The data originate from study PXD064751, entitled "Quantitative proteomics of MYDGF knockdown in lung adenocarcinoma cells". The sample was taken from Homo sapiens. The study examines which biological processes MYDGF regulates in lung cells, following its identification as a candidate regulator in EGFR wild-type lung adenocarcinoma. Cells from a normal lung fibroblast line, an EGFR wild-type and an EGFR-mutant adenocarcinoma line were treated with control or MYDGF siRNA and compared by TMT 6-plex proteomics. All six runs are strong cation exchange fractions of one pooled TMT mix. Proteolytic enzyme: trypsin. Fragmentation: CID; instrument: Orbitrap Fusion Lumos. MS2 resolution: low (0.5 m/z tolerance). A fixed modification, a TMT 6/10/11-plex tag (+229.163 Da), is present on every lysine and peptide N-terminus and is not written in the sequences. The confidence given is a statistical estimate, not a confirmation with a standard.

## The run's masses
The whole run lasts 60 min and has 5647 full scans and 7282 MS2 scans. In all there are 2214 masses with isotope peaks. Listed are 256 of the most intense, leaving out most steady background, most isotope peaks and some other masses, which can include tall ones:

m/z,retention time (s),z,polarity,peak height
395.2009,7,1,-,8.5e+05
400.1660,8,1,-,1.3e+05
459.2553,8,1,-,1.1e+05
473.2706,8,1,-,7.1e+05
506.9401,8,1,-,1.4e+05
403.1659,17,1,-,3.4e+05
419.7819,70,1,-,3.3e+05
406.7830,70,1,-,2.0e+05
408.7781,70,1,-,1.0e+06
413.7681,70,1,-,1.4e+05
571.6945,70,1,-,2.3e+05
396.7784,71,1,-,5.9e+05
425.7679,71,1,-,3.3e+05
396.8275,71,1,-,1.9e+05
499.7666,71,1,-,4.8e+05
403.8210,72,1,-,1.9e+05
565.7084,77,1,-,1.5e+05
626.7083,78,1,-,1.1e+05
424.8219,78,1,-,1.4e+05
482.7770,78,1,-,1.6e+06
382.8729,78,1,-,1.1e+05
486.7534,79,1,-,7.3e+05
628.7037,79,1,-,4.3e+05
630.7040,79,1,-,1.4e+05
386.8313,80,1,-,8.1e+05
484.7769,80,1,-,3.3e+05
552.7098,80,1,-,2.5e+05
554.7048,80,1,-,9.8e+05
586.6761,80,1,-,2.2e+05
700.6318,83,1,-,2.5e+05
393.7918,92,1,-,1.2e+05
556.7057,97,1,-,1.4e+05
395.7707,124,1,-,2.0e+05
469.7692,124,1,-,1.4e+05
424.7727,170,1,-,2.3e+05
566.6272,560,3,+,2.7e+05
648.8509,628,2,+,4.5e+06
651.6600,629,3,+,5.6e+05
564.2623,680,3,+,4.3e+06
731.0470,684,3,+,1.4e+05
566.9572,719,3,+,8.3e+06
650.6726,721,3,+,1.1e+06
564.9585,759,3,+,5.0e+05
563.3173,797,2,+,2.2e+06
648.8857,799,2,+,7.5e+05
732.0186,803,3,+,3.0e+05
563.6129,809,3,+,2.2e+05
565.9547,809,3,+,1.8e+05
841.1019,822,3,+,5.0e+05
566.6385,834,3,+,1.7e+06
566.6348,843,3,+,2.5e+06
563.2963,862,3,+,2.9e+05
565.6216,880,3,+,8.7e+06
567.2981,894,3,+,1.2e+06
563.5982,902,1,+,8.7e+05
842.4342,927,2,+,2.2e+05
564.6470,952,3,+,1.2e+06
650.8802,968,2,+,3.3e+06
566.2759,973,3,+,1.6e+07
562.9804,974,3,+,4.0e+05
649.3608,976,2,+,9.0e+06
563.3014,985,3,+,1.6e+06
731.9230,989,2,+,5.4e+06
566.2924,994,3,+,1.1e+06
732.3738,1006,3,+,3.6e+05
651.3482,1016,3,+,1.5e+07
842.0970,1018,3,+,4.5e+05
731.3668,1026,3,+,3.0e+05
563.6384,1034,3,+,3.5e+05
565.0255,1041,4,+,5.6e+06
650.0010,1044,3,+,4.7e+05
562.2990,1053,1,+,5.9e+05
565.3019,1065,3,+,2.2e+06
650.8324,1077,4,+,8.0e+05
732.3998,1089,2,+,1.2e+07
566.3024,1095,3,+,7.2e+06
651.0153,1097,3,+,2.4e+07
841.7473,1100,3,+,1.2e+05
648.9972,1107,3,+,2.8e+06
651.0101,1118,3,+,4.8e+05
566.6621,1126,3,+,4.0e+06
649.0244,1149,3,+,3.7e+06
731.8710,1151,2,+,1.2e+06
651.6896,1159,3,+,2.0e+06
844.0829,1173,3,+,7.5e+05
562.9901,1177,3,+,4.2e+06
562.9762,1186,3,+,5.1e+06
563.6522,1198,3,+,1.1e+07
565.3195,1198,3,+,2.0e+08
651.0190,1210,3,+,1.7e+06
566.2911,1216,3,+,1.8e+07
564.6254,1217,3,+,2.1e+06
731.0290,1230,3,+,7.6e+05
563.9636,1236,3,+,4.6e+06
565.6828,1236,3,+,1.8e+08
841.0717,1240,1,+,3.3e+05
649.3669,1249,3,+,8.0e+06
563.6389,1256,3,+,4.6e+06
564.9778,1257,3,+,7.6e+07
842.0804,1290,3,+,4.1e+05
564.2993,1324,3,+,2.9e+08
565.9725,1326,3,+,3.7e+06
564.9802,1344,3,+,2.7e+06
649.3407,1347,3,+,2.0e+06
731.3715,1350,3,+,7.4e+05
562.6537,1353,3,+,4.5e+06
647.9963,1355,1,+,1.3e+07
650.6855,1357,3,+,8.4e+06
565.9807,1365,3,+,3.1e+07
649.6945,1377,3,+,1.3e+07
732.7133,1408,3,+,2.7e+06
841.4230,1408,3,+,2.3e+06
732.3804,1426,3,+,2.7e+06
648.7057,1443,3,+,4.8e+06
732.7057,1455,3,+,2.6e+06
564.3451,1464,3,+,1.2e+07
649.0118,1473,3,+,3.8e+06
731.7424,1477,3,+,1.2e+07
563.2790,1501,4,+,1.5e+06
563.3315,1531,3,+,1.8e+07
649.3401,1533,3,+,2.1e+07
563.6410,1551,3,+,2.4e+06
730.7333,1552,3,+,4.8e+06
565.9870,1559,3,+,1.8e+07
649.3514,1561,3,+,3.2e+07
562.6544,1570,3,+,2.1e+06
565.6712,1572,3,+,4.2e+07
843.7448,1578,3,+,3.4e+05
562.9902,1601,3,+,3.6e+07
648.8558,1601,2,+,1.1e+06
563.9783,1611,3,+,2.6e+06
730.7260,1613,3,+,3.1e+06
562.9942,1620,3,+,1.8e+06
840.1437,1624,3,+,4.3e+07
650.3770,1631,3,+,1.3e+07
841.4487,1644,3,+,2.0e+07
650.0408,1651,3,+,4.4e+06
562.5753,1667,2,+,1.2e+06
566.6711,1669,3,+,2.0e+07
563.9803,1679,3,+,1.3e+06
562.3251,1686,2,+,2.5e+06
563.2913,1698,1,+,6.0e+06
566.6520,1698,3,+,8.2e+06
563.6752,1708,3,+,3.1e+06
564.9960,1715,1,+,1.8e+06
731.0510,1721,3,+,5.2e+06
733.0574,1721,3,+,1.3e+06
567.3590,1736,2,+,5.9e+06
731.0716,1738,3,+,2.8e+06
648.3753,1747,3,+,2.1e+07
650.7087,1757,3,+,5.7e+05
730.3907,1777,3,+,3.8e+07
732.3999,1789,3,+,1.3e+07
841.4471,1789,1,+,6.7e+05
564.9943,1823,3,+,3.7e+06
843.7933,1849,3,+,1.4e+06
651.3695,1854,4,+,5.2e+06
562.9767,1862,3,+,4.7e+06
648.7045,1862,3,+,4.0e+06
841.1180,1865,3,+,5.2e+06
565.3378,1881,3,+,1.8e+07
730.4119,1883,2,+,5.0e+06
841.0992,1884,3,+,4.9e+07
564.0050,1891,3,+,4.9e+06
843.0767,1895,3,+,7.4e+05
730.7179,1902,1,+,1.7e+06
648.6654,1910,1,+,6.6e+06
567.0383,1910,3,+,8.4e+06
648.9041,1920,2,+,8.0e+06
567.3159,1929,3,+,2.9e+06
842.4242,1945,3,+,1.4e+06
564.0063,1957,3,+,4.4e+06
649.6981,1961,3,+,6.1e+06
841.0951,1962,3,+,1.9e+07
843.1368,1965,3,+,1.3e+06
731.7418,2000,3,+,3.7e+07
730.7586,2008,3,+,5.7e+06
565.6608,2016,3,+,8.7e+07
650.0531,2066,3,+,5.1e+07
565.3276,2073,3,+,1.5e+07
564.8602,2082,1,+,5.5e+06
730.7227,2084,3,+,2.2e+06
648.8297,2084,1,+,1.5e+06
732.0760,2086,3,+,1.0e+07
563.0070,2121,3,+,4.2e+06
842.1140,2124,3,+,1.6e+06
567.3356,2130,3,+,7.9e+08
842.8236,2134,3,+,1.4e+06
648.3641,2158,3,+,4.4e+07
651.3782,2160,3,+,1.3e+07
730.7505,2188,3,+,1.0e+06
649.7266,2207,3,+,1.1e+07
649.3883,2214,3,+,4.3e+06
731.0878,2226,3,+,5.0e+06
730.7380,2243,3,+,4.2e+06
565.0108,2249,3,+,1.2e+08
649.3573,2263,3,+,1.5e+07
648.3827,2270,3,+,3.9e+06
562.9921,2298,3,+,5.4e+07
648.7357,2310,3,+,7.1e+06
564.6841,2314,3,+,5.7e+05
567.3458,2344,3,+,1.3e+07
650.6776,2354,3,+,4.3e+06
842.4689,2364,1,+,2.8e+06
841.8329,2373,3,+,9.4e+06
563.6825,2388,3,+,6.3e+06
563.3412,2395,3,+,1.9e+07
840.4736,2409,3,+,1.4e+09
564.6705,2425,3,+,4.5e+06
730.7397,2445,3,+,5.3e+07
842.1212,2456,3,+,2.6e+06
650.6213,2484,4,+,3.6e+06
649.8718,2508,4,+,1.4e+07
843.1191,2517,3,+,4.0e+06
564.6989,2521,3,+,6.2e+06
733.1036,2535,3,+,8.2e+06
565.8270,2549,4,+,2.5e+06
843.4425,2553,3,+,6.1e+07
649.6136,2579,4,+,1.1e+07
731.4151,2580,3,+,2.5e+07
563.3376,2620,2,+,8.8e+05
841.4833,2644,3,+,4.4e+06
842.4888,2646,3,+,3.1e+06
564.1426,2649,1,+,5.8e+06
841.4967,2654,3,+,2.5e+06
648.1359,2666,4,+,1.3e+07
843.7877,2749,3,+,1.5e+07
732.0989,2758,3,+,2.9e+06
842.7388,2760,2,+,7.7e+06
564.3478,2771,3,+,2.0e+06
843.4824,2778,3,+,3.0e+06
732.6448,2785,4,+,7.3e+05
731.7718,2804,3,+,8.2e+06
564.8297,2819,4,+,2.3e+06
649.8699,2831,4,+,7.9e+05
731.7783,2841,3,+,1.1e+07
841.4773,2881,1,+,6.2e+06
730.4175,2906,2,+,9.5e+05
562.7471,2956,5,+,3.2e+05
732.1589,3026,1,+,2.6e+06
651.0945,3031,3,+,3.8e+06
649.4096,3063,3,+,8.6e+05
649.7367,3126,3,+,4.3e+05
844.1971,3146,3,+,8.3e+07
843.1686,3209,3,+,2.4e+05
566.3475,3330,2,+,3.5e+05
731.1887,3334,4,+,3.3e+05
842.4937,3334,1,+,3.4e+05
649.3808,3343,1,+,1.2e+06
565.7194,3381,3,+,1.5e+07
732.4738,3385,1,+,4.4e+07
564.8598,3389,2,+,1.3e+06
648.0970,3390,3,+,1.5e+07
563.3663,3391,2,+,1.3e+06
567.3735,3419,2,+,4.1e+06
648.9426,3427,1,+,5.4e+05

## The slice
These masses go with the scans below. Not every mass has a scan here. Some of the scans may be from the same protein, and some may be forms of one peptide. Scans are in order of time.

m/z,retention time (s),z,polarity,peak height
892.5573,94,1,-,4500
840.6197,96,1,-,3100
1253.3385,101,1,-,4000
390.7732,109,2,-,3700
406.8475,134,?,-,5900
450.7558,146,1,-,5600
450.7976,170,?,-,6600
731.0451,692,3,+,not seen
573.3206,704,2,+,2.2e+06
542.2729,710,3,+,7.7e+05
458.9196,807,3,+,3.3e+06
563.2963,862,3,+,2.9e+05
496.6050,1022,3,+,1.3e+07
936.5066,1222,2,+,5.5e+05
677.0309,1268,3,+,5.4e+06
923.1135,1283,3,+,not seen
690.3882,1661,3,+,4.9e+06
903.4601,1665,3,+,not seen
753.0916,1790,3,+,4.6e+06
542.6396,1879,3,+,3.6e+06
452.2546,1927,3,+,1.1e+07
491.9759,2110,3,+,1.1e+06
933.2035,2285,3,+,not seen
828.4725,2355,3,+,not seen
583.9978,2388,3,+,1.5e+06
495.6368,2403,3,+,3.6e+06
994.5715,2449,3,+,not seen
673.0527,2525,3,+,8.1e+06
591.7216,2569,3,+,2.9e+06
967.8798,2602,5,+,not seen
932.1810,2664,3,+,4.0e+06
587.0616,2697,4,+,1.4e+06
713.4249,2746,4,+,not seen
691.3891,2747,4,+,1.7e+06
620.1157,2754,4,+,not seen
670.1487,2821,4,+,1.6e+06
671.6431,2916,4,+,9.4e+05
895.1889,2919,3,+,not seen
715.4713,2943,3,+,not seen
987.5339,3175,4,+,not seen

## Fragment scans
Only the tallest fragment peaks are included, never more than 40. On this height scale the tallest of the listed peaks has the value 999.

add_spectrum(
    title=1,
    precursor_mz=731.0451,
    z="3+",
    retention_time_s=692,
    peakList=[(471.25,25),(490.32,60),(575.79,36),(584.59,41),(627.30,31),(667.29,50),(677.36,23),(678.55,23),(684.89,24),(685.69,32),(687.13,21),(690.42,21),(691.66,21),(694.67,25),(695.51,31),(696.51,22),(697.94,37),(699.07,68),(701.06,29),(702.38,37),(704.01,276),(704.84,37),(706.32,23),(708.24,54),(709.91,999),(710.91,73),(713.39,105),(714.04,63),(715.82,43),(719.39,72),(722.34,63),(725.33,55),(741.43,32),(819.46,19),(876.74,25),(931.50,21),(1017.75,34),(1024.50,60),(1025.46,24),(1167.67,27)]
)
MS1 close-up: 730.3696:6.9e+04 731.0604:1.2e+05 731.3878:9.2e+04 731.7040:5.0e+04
Fragment matches:
- 490.32: y2 +NK
- 627.30: y3 +H
- 741.43: y4 +N
- 1167.67: y8
- 1024.50: b7
- 1025.46: b7 M+1
Putative peptide: TETQTSM[Oxidation]PETVNHNK
Conf.: 90%
From: Ras and Rab interactor 2 (RIN2, Q8WYP3)

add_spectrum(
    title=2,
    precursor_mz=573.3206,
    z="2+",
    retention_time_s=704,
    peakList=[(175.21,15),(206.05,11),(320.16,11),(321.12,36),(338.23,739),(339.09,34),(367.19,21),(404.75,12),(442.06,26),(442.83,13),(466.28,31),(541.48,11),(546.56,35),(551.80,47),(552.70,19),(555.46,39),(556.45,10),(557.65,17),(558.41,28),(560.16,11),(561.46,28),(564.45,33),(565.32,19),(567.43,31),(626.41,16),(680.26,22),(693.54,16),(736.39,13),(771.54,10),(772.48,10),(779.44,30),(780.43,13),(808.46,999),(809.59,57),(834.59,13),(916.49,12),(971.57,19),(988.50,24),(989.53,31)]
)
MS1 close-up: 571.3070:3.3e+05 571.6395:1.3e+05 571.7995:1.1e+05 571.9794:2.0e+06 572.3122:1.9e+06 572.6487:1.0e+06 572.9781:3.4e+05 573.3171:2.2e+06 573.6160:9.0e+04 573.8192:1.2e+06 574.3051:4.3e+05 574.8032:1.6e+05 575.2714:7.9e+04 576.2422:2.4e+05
Fragment matches:
- 338.23: y2 +YR
- 680.26: y5 +VQD
- 779.44: y6 +V
- 367.19: b1 +H
- 466.28: b2 +V
- 808.46: b5 +VQD
- 971.57: b6 +Y
- 321.12: y2-NH3
- 564.45: p-H2O++
- 809.59: b5 M+1
Putative peptide: HVVQDYR
Conf.: 99%
From: Beta/gamma crystallin domain-containing protein 1 (CRYBG1, Q9Y4K1)

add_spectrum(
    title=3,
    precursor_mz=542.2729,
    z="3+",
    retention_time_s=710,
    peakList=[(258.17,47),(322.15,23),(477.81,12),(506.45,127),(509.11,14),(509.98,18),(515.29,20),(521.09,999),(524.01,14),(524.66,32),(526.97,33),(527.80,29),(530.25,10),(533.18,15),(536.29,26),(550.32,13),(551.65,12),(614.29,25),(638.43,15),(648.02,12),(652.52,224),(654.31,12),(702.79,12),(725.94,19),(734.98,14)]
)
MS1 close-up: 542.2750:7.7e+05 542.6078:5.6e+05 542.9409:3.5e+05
Fragment matches:
- 322.15: y2 +M[Oxidation]R
- 614.29: y4 +YE
- 506.45: b7++
- 652.52: b9++ +YE
- 536.29: p-H2O+++
Putative peptide: SRPTPQDYEM[Oxidation]R
Conf.: 98%
From: Chromodomain-helicase-DNA-binding protein 8 (CHD8, Q9HCK8)

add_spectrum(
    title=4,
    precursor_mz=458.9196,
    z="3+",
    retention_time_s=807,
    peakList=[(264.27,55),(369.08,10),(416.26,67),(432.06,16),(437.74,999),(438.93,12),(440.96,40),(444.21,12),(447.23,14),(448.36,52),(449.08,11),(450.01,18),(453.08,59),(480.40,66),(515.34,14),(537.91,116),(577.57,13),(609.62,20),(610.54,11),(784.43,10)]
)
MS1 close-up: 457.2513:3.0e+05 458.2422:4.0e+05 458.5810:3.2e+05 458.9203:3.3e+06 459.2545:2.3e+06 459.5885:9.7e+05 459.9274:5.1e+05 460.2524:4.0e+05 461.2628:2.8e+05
Fragment matches:
- 264.27: y4++
- 480.40: y8++
- 537.91: y9++ +D
- 416.26: b2 +AD
- 453.08: p-H2O+++
Putative peptide: ADVM[Oxidation]ADRVPR
Conf.: 90%
From: NAD-dependent protein deacetylase sirtuin-3, mitochondrial (SIRT3, Q9NTG7)

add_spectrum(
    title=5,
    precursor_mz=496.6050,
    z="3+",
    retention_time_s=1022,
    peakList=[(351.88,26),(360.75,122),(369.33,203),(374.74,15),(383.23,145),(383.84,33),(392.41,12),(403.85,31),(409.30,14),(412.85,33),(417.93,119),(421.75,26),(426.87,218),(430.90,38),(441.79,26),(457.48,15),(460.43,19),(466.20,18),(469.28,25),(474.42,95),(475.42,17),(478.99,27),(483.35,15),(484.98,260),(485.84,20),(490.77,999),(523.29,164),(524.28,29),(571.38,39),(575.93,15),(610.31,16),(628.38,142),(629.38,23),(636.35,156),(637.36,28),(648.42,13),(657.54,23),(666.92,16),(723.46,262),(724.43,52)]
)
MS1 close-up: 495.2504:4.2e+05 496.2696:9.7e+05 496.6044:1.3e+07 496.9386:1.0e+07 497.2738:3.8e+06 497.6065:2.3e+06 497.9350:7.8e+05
Fragment matches:
- 523.29: y4
- 636.35: y5 +I
- 723.46: y6 +S
- 430.90: y7++ +H
- 571.38: b3 +NLN
- 628.38: b4 +G
- 383.23: b5++ +H
- 426.87: b6++ +S
- 657.54: b10++
- 421.75: y7-H2O++
- 417.93: b6-H2O++
- 474.42: b7-H2O++
- 490.77: p-H2O+++
- 524.28: y4 M+1
- 629.38: b4 M+1
- 637.36: y5 M+1
- 724.43: y6 M+1
Putative peptide: NLNGHSIGQYR
Conf.: 99%
From: Methionine aminopeptidase 2 (METAP2, P50579)

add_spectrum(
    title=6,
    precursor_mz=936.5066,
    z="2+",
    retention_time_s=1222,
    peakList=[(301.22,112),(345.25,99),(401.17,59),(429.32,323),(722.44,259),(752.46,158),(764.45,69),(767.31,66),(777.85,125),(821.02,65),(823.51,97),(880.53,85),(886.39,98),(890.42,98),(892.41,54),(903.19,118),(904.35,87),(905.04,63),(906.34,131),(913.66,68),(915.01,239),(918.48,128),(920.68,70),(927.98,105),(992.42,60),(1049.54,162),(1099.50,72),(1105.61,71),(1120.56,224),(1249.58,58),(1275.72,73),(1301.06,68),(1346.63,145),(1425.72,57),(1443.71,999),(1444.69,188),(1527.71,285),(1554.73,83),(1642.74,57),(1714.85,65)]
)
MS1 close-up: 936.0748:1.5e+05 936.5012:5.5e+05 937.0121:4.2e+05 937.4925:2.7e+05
Fragment matches:
- 345.25: y3 +LGR
- 767.31: y7
- 992.42: y9 +PQ
- 1049.54: y10 +G
- 1120.56: y11 +A
- 1249.58: y12 +E
- 1346.63: y13 +P
- 1443.71: y14 +P
- 722.44: y14++
- 301.22: b1 +A
- 429.32: b2 +Q
- 752.46: b5 +PPE
- 823.51: b6 +A
- 880.53: b7 +G
- 1105.61: b9 +PQ
- 1275.72: b11 +GL
- 1527.71: b13 +HD
- 764.45: b13++
- 821.02: b14++ +L
- 1425.72: y14-H2O
- 1554.73: y15-NH3
- 401.17: a2
- 1444.69: y14 M+1
Putative peptide: AQPPEAGPQGLHDLGR
Conf.: 99%
From: Extended synaptotagmin-2 (ESYT2, A0FGR8)

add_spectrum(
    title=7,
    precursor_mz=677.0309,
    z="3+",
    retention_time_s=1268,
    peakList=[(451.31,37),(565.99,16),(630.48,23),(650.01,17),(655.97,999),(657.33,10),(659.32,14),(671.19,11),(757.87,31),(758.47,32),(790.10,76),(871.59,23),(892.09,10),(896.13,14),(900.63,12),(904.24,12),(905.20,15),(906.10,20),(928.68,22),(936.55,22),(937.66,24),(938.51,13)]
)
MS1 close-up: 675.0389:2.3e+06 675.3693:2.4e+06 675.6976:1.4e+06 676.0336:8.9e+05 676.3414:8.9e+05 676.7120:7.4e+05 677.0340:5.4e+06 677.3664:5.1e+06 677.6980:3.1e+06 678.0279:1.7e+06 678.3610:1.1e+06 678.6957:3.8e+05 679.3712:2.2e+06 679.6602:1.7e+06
Fragment matches:
- 451.31: y3 +YIR
- 630.48: b7++
- 790.10: b10++ +M[Oxidation]GD
- 871.59: b11++ +Y
Putative peptide: AIETKEEM[Oxidation]GDYIR
Conf.: 90%
From: Coiled-coil domain-containing protein 93 (CCDC93, Q567U6)

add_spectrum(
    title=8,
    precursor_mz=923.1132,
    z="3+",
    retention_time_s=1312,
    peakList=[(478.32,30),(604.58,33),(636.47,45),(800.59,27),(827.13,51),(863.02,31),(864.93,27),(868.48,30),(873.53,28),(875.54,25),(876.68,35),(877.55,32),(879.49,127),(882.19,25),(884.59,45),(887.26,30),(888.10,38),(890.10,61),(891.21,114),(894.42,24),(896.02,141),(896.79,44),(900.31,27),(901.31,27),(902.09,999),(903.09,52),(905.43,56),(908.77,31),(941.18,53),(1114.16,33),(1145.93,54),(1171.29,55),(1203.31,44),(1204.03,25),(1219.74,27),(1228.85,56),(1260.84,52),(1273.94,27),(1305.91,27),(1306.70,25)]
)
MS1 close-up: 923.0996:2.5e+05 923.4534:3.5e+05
Fragment matches: none made
Putative peptide: no confident match

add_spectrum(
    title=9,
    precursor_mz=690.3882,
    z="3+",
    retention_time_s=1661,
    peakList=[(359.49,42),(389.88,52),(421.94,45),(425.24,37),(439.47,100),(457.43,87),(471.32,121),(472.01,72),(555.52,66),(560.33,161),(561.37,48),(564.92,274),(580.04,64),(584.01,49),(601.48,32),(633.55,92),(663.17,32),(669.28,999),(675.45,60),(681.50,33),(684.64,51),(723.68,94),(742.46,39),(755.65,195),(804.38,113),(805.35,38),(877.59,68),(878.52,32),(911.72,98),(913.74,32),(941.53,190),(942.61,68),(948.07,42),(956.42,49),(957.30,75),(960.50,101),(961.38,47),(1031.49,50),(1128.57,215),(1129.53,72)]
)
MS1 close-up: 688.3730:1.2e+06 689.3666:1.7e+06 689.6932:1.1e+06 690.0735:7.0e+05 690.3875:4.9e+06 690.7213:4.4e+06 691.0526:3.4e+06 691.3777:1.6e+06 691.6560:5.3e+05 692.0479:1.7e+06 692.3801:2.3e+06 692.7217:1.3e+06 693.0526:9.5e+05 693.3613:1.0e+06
Fragment matches:
- 560.33: y5
- 675.45: y6 +D
- 804.38: y7 +E
- 960.50: y9 +GV
- 1031.49: y10 +A
- 1128.57: y11 +P
- 564.92: y11++
- 421.94: b5++
- 941.53: b6 +V
- 471.32: b6++
- 555.52: b8++ +PA
- 584.01: b9++ +G
- 633.55: b10++ +V
- 755.65: b12++ +ED
- 948.07: b16++
- 457.43: a2
- 561.37: y5 M+1
- 805.35: y7 M+1
- 942.61: b6 M+1
- 961.38: y9 M+1
- 1129.53: y11 M+1
Putative peptide: RVM[Oxidation]IPVPAGVEDGQTVR
Conf.: 99%
From: DnaJ homolog subfamily A member 3, mitochondrial (DNAJA3, Q96EY1)

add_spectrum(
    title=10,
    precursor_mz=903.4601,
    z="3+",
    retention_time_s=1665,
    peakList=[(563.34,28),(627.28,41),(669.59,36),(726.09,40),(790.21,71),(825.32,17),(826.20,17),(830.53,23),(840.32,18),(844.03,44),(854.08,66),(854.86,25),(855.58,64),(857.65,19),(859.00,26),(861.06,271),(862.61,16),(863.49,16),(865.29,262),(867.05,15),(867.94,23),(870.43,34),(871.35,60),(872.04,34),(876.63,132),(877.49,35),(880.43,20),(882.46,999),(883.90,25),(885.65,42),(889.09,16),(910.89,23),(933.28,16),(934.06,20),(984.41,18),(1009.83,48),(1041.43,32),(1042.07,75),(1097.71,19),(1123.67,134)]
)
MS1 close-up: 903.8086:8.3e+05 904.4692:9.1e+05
Fragment matches:
- 627.28: y5
- 726.09: b10++
- 790.21: b11++ +Q
- 854.08: b12++ +Q
- 871.35: y7-H2O
Putative peptide: REPQVNQQQLQQLM[Oxidation]DM[Oxidation]GFTR
Conf.: 90%
From: E3 ubiquitin-protein ligase HUWE1 (HUWE1, Q7Z6Z7)

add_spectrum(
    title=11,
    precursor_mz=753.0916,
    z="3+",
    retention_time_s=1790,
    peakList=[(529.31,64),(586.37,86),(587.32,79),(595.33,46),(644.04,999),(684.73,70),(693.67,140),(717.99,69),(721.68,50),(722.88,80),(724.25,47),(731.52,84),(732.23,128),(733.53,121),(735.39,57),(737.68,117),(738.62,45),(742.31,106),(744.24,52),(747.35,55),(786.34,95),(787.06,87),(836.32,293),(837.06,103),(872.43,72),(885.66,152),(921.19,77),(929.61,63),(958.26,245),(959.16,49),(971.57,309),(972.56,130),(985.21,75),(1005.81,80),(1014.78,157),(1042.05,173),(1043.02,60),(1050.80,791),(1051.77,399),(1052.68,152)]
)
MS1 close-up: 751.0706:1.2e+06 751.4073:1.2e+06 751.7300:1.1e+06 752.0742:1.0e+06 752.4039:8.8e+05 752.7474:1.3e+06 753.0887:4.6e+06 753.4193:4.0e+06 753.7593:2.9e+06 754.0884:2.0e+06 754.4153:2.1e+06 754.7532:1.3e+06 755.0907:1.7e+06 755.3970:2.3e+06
Fragment matches:
- 872.43: y7
- 971.57: y8 +V
- 929.61: y16++
- 958.26: y17++ +G
- 529.31: b7++
- 644.04: b10++ +GGD
- 693.67: b11++ +V
- 786.34: b12++ +W
- 885.66: b14++ +VV
- 985.21: b16++ +AQ
- 1042.05: b17++ +N
- 586.37: b4 or b9++
- 836.32: b13++ or y14++
- 747.35: p-H2O+++
- 972.56: y8 M+1
Putative peptide: LGGEGGKGGDVWVVAQNR
Conf.: 99%
From: GTP-binding protein 10 (GTPBP10, A4D1E9)

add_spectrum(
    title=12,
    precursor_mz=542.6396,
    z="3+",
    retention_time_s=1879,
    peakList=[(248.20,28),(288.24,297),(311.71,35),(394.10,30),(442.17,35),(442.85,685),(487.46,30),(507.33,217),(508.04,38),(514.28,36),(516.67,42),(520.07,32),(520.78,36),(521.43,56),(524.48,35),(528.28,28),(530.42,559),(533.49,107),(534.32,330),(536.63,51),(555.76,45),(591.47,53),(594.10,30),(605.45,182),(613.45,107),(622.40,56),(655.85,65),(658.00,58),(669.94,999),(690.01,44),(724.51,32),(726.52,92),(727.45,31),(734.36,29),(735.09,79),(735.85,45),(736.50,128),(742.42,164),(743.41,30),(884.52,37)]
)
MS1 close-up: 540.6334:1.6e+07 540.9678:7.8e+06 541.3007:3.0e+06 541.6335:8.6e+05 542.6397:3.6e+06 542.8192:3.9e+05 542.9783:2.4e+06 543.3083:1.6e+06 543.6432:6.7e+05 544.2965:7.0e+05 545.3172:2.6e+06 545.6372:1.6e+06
Fragment matches:
- 613.45: y5
- 884.52: y8 +PSS
- 442.85: y8++
- 520.78: y10++ +GV
- 742.42: b6
- 507.33: b9++ +PSS
- 726.52: b13++
- 724.51: b6-H2O
- 743.41: b6 M+1
Putative peptide: GLGEGVPSSQRGPR
Conf.: 55%
From: Zinc finger SWIM domain-containing protein 8 (ZSWIM8, A7E2V4), if the peptide is right

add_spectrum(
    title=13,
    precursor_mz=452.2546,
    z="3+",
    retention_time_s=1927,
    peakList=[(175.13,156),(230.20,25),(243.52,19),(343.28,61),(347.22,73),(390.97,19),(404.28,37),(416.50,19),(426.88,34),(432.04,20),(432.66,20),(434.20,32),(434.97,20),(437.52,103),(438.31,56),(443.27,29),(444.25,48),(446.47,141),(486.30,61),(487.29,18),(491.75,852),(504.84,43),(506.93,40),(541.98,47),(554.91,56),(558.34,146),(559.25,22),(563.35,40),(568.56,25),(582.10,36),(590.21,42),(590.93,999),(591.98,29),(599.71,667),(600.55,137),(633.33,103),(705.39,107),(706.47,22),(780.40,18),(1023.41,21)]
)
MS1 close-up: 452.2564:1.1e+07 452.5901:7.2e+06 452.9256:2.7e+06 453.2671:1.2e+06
Fragment matches:
- 175.13: y1 +R
- 347.22: y3 +GD
- 506.93: y8++
- 343.28: b1 +I
- 444.25: b2 +T
- 558.34: b3 +N
- 705.39: b4 +F
- 426.88: b5++ +F
- 504.84: b6++ +R
- 590.93: b8++ +GD
- 486.30: y4-NH3
- 633.33: y5-NH3
- 446.47: p-H2O+++
- 487.29: y4-NH3 M+1
- 559.25: b3 M+1
- 706.47: b4 M+1
Putative peptide: ITNFFRGDR
Conf.: 99%
From: Caspase-3 (CASP3, P42574)

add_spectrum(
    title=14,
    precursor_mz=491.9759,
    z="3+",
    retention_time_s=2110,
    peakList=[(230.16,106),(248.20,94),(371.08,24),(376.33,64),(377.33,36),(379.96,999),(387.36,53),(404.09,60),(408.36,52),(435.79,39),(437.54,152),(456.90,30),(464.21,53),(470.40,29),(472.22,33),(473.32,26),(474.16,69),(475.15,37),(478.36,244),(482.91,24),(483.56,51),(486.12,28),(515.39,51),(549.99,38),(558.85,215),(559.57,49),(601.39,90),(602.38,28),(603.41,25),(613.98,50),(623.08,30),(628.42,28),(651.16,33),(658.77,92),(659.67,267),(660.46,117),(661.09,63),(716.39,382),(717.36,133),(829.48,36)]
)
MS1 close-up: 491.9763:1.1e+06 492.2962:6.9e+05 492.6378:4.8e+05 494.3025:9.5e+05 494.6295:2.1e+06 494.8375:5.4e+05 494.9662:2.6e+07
Fragment matches:
- 376.33: y1 +K
- 379.96: y4++ +LLR
- 437.54: y5++ +D
- 558.85: y7++ +IE
- 601.39: b3 +EIE
- 716.39: b4 +D
- 829.48: b5 +L
- 515.39: y2-NH3
- 602.38: b3 M+1
- 717.36: b4 M+1
Putative peptide: EIEDLLRK
Conf.: 99%
From: Chromodomain-helicase-DNA-binding protein 8 (CHD8, Q9HCK8) (or a close relative)

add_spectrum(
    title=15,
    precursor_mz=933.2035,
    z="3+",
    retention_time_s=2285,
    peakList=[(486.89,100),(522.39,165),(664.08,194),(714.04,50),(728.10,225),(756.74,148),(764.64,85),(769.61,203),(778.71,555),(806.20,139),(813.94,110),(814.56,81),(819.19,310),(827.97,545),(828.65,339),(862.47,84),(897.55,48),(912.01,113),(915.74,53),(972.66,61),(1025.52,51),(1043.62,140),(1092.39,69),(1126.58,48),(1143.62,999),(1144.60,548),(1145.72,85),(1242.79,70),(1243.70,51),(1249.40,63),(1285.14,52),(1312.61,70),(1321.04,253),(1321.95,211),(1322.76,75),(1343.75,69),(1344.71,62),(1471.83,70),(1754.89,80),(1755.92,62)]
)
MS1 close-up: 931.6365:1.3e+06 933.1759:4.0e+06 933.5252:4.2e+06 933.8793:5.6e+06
Fragment matches:
- 862.47: y7
- 1143.62: y10 +PAL
- 1242.79: y11 +V
- 1343.75: y12 +T
- 1471.83: y13 +Q
- 1754.89: y16 +PGE
- 1092.39: y18++ +KA
- 1249.40: y21++ +SNI
- 972.66: b5
- 486.89: b5++
- 1043.62: b6 +A
- 522.39: b6++
- 778.71: b11++
- 827.97: b12++ +V
- 912.01: b14++ +PA
- 1312.61: b21++
- 1126.58: y10-NH3
- 769.61: b11-H2O++
- 819.19: b12-H2O++
- 664.08: b9++ or y12-NH3++
- 728.10: b10++ or y13-NH3++
- 1144.60: y10 M+1
- 1243.70: y11 M+1
- 1344.71: y12 M+1
- 1755.92: y16 M+1
Putative peptide: ASNIKAPGEQTVPALNLQNAFR
Conf.: 99%
From: FACT complex subunit SPT16 (SUPT16H, Q9Y5B9)

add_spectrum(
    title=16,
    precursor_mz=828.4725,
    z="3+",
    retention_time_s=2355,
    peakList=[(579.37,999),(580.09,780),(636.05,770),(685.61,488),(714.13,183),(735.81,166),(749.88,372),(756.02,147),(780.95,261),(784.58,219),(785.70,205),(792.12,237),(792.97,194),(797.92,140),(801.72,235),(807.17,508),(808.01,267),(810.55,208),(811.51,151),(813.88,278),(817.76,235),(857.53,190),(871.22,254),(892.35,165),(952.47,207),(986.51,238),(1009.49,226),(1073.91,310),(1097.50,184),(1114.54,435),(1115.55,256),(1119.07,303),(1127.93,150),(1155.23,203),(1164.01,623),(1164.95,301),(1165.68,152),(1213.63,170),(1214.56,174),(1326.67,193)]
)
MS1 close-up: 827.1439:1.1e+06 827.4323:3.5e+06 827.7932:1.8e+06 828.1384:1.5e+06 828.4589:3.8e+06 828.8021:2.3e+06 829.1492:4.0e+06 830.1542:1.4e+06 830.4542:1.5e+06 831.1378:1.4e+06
Fragment matches:
- 857.53: y6
- 986.51: y7 +E
- 1114.54: y8 +Q
- 1213.63: y9 +V
- 1326.67: y10 +L
- 892.35: y14++
- 579.37: b6++
- 636.05: b7++ +L
- 685.61: b8++ +V
- 749.88: b9++ +Q
- 871.22: b11++ +EN
- 952.47: b12++ +Y
- 1009.49: b13++ +L
- 1073.91: b14++ +E
- 1155.23: b15++ +Y
- 813.88: b10++ or b3
- 1115.55: y8 M+1
Putative peptide: KLLTQDLVQENYLEYR
Conf.: 99%
From: Melanoma-associated antigen 12 (MAGEA12, P43365)

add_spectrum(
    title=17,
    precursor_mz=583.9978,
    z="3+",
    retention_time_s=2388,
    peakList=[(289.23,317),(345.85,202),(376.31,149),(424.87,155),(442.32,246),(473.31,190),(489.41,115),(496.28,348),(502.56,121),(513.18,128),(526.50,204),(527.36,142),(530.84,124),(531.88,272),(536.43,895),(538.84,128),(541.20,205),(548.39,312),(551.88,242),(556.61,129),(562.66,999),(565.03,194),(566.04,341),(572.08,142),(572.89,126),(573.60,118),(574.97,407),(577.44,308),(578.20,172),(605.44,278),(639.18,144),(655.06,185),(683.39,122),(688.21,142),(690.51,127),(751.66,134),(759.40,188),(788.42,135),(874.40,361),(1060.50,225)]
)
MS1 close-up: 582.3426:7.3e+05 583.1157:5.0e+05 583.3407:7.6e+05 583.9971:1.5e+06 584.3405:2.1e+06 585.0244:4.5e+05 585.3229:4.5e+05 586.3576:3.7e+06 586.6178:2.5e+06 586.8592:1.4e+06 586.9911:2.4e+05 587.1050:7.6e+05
Fragment matches:
- 442.32: y4
- 541.20: y5 +V
- 759.40: y7 +AM[Oxidation]
- 874.40: y8 +D
- 1060.50: y9 +W
- 530.84: y9++
- 577.44: b3 +LPH
- 289.23: b3++
- 690.51: b4 +L
- 345.85: b4++
- 496.28: b6++ +WD
- 531.88: b7++ +A
- 605.44: b8++ +M[Oxidation]
- 655.06: b9++ +V
- 683.39: b10++ +G
- 788.42: b12++ +PL
Putative peptide: LPHLWDAM[Oxidation]VGPLR
Conf.: 99%
From: TATA-binding protein-associated factor 172 (BTAF1, O14981)

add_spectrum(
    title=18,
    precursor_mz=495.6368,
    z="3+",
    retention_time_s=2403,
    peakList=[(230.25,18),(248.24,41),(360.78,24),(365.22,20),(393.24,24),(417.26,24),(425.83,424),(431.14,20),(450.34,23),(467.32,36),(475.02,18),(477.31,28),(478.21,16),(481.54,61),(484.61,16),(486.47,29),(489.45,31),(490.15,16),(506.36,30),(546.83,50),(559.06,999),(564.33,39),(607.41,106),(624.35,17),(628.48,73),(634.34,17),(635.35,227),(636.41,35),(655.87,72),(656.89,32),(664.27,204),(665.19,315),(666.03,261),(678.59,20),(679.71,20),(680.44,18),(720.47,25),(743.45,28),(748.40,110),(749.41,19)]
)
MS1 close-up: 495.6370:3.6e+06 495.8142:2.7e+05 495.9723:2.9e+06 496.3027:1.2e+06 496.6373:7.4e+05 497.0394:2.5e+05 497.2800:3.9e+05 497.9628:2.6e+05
Fragment matches: none made
Putative peptide: no reliable match

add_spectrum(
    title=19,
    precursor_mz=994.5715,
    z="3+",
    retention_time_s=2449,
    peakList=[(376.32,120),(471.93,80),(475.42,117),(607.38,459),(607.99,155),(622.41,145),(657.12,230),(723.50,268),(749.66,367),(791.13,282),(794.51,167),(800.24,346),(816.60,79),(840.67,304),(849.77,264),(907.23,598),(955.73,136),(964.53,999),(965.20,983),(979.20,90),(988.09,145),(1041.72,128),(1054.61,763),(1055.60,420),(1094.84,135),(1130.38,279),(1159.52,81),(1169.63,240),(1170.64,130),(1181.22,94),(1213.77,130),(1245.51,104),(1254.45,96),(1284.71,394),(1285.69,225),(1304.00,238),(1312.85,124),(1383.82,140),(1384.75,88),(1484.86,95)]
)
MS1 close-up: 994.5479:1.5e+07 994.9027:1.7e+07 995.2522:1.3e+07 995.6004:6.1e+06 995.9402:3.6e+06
Fragment matches:
- 376.32: y1 +K
- 475.42: y2 +V
- 622.41: y3 +F
- 723.50: y4 +T
- 794.51: y5 +A
- 1054.61: y7 +PY
- 1169.63: y8 +D
- 1284.71: y9 +D
- 1383.82: y10 +V
- 1484.86: y11 +T
- 471.93: b4++
- 1041.72: b5 +V
- 1213.77: b7 +GD
- 607.38: b7++
- 1312.85: b8 +V
- 657.12: b8++
- 749.66: b10++ +GQ
- 800.24: b11++ +T
- 849.77: b12++ +V
- 907.23: b13++ +D
- 964.53: b14++ +D
- 1094.84: b16++ +PY
- 1130.38: b17++ +A
- 1254.45: b19++ +TF
- 1304.00: b20++ +V
- 791.13: b11-H2O++
- 840.67: b12-H2O++
- 955.73: b14-H2O++
- 1055.60: y7 M+1
- 1170.64: y8 M+1
- 1285.69: y9 M+1
- 1384.75: y10 M+1
Putative peptide: KEILVGDVGQTVDDPYATFVK
Conf.: 99%
From: Cofilin-1 (CFL1, P23528)

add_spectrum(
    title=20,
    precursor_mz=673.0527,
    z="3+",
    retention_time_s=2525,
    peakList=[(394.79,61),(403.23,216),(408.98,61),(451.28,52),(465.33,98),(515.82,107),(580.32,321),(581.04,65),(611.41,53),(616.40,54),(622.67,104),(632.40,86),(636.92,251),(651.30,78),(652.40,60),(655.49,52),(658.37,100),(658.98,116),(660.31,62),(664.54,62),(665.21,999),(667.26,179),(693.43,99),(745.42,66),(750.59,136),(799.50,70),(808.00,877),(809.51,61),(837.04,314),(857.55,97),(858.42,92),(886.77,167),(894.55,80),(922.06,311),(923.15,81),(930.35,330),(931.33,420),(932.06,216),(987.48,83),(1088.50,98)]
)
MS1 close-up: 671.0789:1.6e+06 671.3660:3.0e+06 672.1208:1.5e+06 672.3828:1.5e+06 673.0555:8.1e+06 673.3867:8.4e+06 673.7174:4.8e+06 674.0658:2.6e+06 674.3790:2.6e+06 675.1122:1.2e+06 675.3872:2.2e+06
Fragment matches:
- 403.23: y3 +VER
- 632.40: y5 +ND
- 745.42: y6 +L
- 987.48: y8 +EL
- 1088.50: y9 +T
- 837.04: y12++ +NKI
- 408.98: b3++ +DNK
- 465.33: b4++ +I
- 515.82: b5++ +T
- 580.32: b6++ +E
- 636.92: b7++ +L
- 693.43: b8++ +L
- 750.59: b9++ +N
- 808.00: b10++ +D
- 857.55: b11++ +V
- 922.06: b12++ +E
- 667.26: p-H2O+++
Putative peptide: DNKITELLNDVER
Conf.: 99%
From: Uveal autoantigen with coiled-coil domains and ankyrin repeats (UACA, Q9BZF9)

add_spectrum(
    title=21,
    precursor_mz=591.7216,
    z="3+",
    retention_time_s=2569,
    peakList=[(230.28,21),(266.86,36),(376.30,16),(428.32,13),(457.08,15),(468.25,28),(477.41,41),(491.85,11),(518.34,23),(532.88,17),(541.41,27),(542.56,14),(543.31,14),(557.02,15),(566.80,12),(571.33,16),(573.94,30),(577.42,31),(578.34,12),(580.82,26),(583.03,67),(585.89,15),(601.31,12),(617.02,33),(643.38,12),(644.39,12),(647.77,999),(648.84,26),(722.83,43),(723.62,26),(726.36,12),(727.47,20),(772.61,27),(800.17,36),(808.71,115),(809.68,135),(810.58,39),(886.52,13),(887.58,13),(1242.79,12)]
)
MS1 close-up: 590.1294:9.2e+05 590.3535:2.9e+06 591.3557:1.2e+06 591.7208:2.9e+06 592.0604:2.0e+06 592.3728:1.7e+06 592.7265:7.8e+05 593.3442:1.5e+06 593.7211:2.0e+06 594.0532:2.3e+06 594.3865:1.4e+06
Fragment matches:
- 266.86: y2++ +KR
- 617.02: y8++
- 722.83: y10++ +VL
- 541.41: b3 +VVL
- 886.52: b6 +PTF
- 800.17: b10++
Putative peptide: VVLPTFILEKR
Conf.: 90%
From: Oxysterol-binding protein-related protein 11 (OSBPL11, Q9BXB4) (or a close relative)

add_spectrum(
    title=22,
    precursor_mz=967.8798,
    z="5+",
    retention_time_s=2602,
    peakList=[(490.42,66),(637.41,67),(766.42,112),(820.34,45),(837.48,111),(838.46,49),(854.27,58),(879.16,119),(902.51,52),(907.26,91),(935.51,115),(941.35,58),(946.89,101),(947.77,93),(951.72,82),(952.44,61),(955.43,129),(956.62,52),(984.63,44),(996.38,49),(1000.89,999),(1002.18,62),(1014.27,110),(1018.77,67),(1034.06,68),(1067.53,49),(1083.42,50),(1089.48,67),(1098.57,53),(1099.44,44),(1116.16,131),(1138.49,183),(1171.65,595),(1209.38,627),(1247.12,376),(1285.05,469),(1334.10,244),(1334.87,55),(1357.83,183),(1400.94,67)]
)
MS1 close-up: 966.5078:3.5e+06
Fragment matches: none made
Putative peptide: no reliable match

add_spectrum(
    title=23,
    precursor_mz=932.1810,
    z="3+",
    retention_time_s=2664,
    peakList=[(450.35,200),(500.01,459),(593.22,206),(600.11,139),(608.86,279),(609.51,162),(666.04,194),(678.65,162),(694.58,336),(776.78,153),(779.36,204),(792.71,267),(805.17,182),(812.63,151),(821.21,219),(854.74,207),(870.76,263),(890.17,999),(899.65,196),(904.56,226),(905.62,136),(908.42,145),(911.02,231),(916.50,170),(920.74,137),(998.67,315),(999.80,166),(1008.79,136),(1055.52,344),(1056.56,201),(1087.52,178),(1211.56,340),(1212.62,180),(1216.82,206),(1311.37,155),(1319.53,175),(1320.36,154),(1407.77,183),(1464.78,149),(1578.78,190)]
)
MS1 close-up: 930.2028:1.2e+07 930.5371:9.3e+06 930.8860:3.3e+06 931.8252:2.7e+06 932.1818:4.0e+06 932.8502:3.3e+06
Fragment matches:
- 593.22: y5
- 779.36: y6 +W
- 908.42: y7 +E
- 1055.52: y8 +F
- 1211.56: y10 +GV
- 1407.77: y12 +PV
- 1464.78: y13 +G
- 1578.78: y14 +N
- 899.65: b4
- 450.35: b4++
- 998.67: b5 +V
- 500.01: b5++
- 1216.82: b6 +W[Dioxidation]
- 608.86: b6++
- 666.04: b7++ +N
- 694.58: b8++ +G
- 792.71: b10++ +PV
- 821.21: b11++ +G
- 870.76: b12++ +V
- 1008.79: b14++ +FE
- 890.17: y15-H2O++
- 999.80: b5 M+1
- 1056.56: y8 M+1
- 1212.62: y10 M+1
Putative peptide: AKQIVW[Dioxidation]NGPVGVFEWEAFAR
Conf.: 90%
From: Phosphoglycerate kinase 1 (PGK1, P00558)

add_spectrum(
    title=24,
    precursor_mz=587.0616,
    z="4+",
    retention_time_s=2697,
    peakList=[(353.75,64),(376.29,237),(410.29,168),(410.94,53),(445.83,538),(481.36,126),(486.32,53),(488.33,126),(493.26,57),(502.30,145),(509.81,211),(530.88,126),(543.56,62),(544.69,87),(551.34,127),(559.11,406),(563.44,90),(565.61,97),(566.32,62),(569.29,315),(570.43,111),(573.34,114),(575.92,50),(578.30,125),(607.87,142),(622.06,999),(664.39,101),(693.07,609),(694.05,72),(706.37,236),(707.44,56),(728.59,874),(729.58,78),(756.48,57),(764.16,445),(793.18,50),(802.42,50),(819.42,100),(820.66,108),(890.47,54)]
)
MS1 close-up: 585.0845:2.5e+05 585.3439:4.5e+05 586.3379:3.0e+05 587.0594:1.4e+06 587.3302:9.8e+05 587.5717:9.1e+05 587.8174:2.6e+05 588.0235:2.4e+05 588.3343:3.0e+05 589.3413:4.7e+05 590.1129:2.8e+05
Fragment matches:
- 551.34: y8++
- 607.87: y9++ +L
- 664.39: y10++ +L
- 693.07: y11++ +G
- 728.59: y12++ +A
- 764.16: y13++ +A
- 820.66: y14++ +L
- 559.11: b3 +VDD
- 706.37: b4 +M[Oxidation]
- 819.42: b5 +L
- 890.47: b6 +A
- 445.83: b6++
- 481.36: b7++ +A
- 566.32: b9++ +GL
- 509.81: y13+++ or b8++
- 707.44: b4 M+1
Putative peptide: VDDM[Oxidation]LAAGLLEELRDFHR
Conf.: 99%
From: tRNA dimethylallyltransferase (TRIT1, Q9H3H1)

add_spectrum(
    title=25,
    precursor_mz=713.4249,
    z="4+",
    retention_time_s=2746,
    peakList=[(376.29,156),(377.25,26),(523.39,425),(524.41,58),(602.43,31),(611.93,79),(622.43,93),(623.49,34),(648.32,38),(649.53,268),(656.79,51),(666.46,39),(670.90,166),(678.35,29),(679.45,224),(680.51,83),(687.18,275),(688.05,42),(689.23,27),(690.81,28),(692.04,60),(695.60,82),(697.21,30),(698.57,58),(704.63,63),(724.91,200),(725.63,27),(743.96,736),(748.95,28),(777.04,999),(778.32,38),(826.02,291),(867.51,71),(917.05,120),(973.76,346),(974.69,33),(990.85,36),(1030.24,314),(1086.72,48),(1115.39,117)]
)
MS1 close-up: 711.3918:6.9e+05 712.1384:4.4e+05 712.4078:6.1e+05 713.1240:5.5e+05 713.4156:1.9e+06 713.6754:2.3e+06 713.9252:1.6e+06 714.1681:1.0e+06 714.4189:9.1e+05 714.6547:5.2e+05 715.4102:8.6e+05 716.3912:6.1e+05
Fragment matches:
- 376.29: y1 +K
- 523.39: y2 +F
- 622.43: y3 +V
- 679.45: y4 +G
- 867.51: b11++
- 917.05: b12++ +V
- 973.76: b13++ +I
- 1030.24: b14++ +I
- 1086.72: b15++ +I
- 1115.39: b16++ +G
- 377.25: y1 M+1
- 524.41: y2 M+1
- 623.49: y3 M+1
- 680.51: y4 M+1
Putative peptide: QVQEFLKDGDDVIIIGVFK
Conf.: 99%
From: Protein disulfide-isomerase A4 (PDIA4, P13667)

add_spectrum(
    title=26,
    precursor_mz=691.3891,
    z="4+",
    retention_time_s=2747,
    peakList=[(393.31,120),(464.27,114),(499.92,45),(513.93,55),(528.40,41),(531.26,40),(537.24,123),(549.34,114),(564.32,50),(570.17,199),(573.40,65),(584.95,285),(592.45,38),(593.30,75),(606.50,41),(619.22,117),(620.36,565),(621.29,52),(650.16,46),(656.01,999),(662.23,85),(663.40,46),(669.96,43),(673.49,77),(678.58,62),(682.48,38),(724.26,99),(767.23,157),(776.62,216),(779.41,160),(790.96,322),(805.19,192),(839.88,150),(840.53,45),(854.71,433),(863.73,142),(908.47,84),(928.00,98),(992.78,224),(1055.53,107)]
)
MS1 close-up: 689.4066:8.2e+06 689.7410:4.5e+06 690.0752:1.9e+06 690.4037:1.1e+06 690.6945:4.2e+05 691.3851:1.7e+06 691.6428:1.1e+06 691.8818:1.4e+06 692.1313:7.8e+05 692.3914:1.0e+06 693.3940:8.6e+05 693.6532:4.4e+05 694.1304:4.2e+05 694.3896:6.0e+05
Against scan 23, this peptide measures about 31.99 Da lighter. Recurring here: scan 23's b5++, y5, y6, y7 and y8. Shifted by that mass, divided by the ion's charge: scan 23's b7++ to 650.16, b8++ to 678.58, b10++ to 776.62, b11++ to 805.19, b12++ to 854.71.
Fragment matches:
- 393.31: y3 +FAR
- 464.27: y4 +A
- 593.30: y5 +E
- 779.41: y6 +W
- 908.47: y7 +E
- 1055.53: y8 +F
- 528.40: y8++
- 606.50: y10++ +GV
- 656.01: y11++ +V
- 499.92: b5++
- 650.16: b7++ +WN
- 678.58: b8++ +G
- 776.62: b10++ +PV
- 805.19: b11++ +G
- 854.71: b12++ +V
- 928.00: b13++ +F
- 992.78: b14++ +E
Putative peptide: AKQIVWNGPVGVFEWEAFAR
Conf.: 99%
From: Phosphoglycerate kinase 1 (PGK1, P00558)

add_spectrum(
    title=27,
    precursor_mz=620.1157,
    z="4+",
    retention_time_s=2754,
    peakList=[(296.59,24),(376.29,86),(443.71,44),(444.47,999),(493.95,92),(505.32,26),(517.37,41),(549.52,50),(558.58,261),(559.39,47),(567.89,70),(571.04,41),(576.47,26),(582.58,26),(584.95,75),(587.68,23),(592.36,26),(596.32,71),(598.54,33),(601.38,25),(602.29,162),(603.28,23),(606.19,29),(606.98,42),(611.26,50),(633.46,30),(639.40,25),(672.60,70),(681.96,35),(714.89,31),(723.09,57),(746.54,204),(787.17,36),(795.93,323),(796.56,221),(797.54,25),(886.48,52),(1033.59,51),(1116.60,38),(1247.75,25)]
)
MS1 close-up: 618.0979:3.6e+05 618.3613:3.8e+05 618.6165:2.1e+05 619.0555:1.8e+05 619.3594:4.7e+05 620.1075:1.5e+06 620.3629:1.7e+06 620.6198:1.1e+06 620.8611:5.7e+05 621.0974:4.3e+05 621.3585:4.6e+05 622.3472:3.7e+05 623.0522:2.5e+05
Fragment matches:
- 376.29: y1 +K
- 444.47: y4++ +PKG
- 493.95: y5++ +V
- 558.58: y6++ +E
- 723.09: y9++ +TLD
- 796.56: y10++ +F
- 886.48: b5
- 1033.59: b6 +F
- 567.89: b7++ +T
- 1247.75: b8 +L
- 681.96: b9++ +D
- 746.54: b10++ +E
- 795.93: b11++ +V
- 1116.60: b7-H2O
Putative peptide: LLDEWFTLDEVPKGK
Conf.: 99%
From: Extended synaptotagmin-2 (ESYT2, A0FGR8)

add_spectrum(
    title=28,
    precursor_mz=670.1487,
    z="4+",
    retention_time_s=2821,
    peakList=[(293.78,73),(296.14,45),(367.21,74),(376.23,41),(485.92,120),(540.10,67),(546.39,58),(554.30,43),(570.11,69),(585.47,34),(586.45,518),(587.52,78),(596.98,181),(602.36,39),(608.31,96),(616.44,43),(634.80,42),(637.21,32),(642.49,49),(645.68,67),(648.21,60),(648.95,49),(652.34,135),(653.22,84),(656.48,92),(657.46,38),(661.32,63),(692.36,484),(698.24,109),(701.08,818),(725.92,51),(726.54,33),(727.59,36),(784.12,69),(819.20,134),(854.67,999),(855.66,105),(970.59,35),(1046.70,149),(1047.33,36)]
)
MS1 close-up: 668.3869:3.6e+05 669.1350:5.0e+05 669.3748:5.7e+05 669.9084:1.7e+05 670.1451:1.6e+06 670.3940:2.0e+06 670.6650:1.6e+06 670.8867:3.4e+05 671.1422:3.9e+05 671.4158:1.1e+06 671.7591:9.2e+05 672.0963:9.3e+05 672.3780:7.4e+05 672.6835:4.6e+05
Fragment matches:
- 376.23: y1 +K
- 586.45: y3 +PL
- 293.78: y3++
- 970.59: y7
- 485.92: y7++
- 652.34: b7++
- 725.92: b8++ +F
- 819.20: b9++ +W
- 854.67: b10++ +A
Putative peptide: KEDLVFIFWAPESAPLK
Conf.: 99%
From: Cofilin-1 (CFL1, P23528) (or a close relative)

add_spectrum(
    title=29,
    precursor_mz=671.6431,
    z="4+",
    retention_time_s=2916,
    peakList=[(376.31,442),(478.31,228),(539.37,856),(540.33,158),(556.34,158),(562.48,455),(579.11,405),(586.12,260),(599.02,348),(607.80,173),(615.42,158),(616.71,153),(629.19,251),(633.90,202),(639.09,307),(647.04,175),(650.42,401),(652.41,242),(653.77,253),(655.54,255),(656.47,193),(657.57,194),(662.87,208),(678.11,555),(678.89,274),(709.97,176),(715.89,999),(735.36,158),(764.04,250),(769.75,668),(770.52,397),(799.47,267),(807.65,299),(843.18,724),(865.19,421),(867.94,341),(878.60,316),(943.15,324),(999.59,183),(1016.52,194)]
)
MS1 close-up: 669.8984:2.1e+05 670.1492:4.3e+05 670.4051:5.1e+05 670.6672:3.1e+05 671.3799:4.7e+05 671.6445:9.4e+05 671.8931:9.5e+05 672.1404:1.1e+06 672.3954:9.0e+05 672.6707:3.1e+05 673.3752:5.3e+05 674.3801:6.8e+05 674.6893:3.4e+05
Fragment matches:
- 376.31: y1 +K
- 539.37: y2 +Y
- 652.41: y3 +L
- 799.47: y4 +M[Oxidation]
- 999.59: y6 +AE
- 735.36: y8++ +IK
- 764.04: y9++ +G
- 807.65: y10++ +S
- 865.19: y11++ +D
- 639.09: y12+++ +W
- 579.11: b8++
- 607.80: b9++ +G
- 843.18: b11++ +IK
- 878.60: b12++ +A
- 943.15: b13++ +E
- 1016.52: b14++ +M[Oxidation]
- 599.02: b9-H2O++
- 655.54: b10-H2O++
- 540.33: y2 M+1
Putative peptide: LIAELWDSGIKAEM[Oxidation]LYK
Conf.: 99%
From: Histidine--tRNA ligase, mitochondrial (HARS2, P49590)

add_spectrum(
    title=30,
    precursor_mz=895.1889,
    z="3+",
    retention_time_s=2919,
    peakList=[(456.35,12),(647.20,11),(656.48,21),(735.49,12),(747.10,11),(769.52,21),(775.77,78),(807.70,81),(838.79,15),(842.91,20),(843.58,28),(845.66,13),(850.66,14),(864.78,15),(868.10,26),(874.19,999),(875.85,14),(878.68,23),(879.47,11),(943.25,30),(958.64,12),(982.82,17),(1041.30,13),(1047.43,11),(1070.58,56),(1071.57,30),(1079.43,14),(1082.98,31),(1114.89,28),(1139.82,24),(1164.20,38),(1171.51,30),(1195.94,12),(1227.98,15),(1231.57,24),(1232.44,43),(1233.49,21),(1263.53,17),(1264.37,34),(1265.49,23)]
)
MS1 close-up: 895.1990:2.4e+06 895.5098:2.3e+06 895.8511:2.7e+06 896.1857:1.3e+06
The same neutral mass as scan 29, in a different charge state and at about the same time. Shared peaks include scan 29's b11++, b12++, b13++ and y10++.
Fragment matches:
- 807.70: y10++
- 1114.89: y15++
- 1171.51: y16++ +I
- 656.48: b4
- 769.52: b5 +L
- 1070.58: b7 +WD
- 842.91: b11++
- 878.68: b12++ +A
- 943.25: b13++ +E
- 1071.57: b7 M+1
Putative peptide: LIAELWDSGIKAEM[Oxidation]LYK
Conf.: 99%
From: Histidine--tRNA ligase, mitochondrial (HARS2, P49590)

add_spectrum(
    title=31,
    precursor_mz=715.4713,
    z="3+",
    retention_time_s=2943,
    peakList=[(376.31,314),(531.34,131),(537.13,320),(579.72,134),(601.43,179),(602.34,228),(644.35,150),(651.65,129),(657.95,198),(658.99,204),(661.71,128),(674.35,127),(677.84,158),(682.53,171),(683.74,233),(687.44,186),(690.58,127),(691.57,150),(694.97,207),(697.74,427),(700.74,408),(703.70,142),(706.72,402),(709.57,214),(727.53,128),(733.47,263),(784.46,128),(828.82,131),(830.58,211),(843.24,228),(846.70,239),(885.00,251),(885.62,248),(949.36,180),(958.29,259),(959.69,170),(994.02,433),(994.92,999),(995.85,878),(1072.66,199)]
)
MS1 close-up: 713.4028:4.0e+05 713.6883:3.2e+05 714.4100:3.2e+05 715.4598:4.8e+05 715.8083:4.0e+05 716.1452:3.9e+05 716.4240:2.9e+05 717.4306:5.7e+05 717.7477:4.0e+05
Fragment matches:
- 376.31: y1 +K
- 733.47: y2 +K
- 846.70: y3 +L
- 959.69: y4 +L
- 601.43: y6++ +EL
- 657.95: y7++ +I
- 843.24: y11++
- 531.34: b3 +TEA
- 644.35: b4 +L
- 830.58: b6 +SV
- 706.72: b11++
- 885.00: b12++ +K
- 697.74: b11-H2O++
- 537.13: b8++ or y5++
- 1072.66: b8 or y5
- 709.57: p-H2O+++
Putative peptide: TEALSVIELLLKK
Conf.: 99%
From: Proteasome adapter and scaffold protein ECM29 (ECPAS, Q5VYK3)

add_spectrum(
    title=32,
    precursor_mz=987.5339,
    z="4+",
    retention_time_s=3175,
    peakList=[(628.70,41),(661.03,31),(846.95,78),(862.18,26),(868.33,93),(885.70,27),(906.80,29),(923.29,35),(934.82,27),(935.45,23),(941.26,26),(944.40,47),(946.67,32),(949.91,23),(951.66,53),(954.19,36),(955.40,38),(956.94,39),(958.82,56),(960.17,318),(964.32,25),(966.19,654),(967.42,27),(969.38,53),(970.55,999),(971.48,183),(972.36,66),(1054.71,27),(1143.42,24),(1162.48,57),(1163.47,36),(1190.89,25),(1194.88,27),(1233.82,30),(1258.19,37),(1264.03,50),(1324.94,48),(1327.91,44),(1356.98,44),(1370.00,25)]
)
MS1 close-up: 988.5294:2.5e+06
Fragment matches: none made
Putative peptide: no reliable match

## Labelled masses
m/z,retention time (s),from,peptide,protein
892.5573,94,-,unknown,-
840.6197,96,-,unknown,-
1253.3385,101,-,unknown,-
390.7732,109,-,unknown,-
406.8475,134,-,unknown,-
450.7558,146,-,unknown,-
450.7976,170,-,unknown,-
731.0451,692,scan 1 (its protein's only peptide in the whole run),TETQTSM[Oxidation]PETVNHNK,RIN2 (rests on one peptide)
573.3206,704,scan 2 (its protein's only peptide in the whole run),HVVQDYR,CRYBG1 (rests on one peptide)
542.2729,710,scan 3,SRPTPQDYEM[Oxidation]R,CHD8
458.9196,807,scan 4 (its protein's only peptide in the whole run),ADVM[Oxidation]ADRVPR,SIRT3 (rests on one peptide)
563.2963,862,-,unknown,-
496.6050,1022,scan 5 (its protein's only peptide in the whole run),NLNGHSIGQYR,METAP2 (rests on one peptide)
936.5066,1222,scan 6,AQPPEAGPQGLHDLGR,ESYT2
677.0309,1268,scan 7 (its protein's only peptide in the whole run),AIETKEEM[Oxidation]GDYIR,CCDC93 (rests on one peptide)
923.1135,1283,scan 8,unknown,-
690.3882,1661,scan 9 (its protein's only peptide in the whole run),RVM[Oxidation]IPVPAGVEDGQTVR,DNAJA3 (rests on one peptide)
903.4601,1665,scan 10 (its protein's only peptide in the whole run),REPQVNQQQLQQLM[Oxidation]DM[Oxidation]GFTR,HUWE1 (rests on one peptide)
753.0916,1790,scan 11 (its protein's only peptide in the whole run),LGGEGGKGGDVWVVAQNR,GTPBP10 (rests on one peptide)
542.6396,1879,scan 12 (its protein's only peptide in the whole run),GLGEGVPSSQRGPR (uncertain),"ZSWIM8, if the peptide is right (rests on one peptide)"
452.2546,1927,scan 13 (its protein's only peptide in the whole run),ITNFFRGDR,CASP3 (rests on one peptide)
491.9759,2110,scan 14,EIEDLLRK,CHD8 (or a close relative)
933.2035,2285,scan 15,ASNIKAPGEQTVPALNLQNAFR,SUPT16H
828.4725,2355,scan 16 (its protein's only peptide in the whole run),KLLTQDLVQENYLEYR,MAGEA12 (rests on one peptide)
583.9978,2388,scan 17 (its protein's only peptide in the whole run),LPHLWDAM[Oxidation]VGPLR,BTAF1 (rests on one peptide)
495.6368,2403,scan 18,unknown,-
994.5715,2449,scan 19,KEILVGDVGQTVDDPYATFVK,CFL1
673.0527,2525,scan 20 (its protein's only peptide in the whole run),DNKITELLNDVER,UACA (rests on one peptide)
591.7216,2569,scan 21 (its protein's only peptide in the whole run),VVLPTFILEKR,OSBPL11 (or a close relative) (rests on one peptide)
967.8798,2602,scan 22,unknown,-
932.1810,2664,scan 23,AKQIVW[Dioxidation]NGPVGVFEWEAFAR,PGK1
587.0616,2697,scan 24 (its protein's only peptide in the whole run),VDDM[Oxidation]LAAGLLEELRDFHR,TRIT1 (rests on one peptide)
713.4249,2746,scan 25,QVQEFLKDGDDVIIIGVFK,PDIA4
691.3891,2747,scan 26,AKQIVWNGPVGVFEWEAFAR,PGK1
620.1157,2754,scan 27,LLDEWFTLDEVPKGK,ESYT2
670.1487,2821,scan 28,KEDLVFIFWAPESAPLK,CFL1 (or a close relative)
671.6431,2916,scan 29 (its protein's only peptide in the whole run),LIAELWDSGIKAEM[Oxidation]LYK,HARS2 (rests on one peptide)
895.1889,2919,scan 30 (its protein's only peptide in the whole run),LIAELWDSGIKAEM[Oxidation]LYK,HARS2 (rests on one peptide)
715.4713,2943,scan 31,TEALSVIELLLKK,ECPAS
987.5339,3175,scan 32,unknown,-

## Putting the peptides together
- Scans 3 and 14: 2 peptides of Chromodomain-helicase-DNA-binding protein 8 (CHD8, Q9HCK8). These scans cover residues 1302-1309 and 2034-2044 of its 2581 residues. 1 of the peptides could also come from a close relative.
- Scans 6 and 27: 2 peptides of Extended synaptotagmin-2 (ESYT2, A0FGR8). These scans cover residues 484-498 and 720-735 of its 921 residues.
- Scans 19 and 28: 2 peptides of Cofilin-1 (CFL1, P23528). These scans cover residues 53-73 and 96-112 of its 166 residues. 1 of the peptides could also come from a close relative.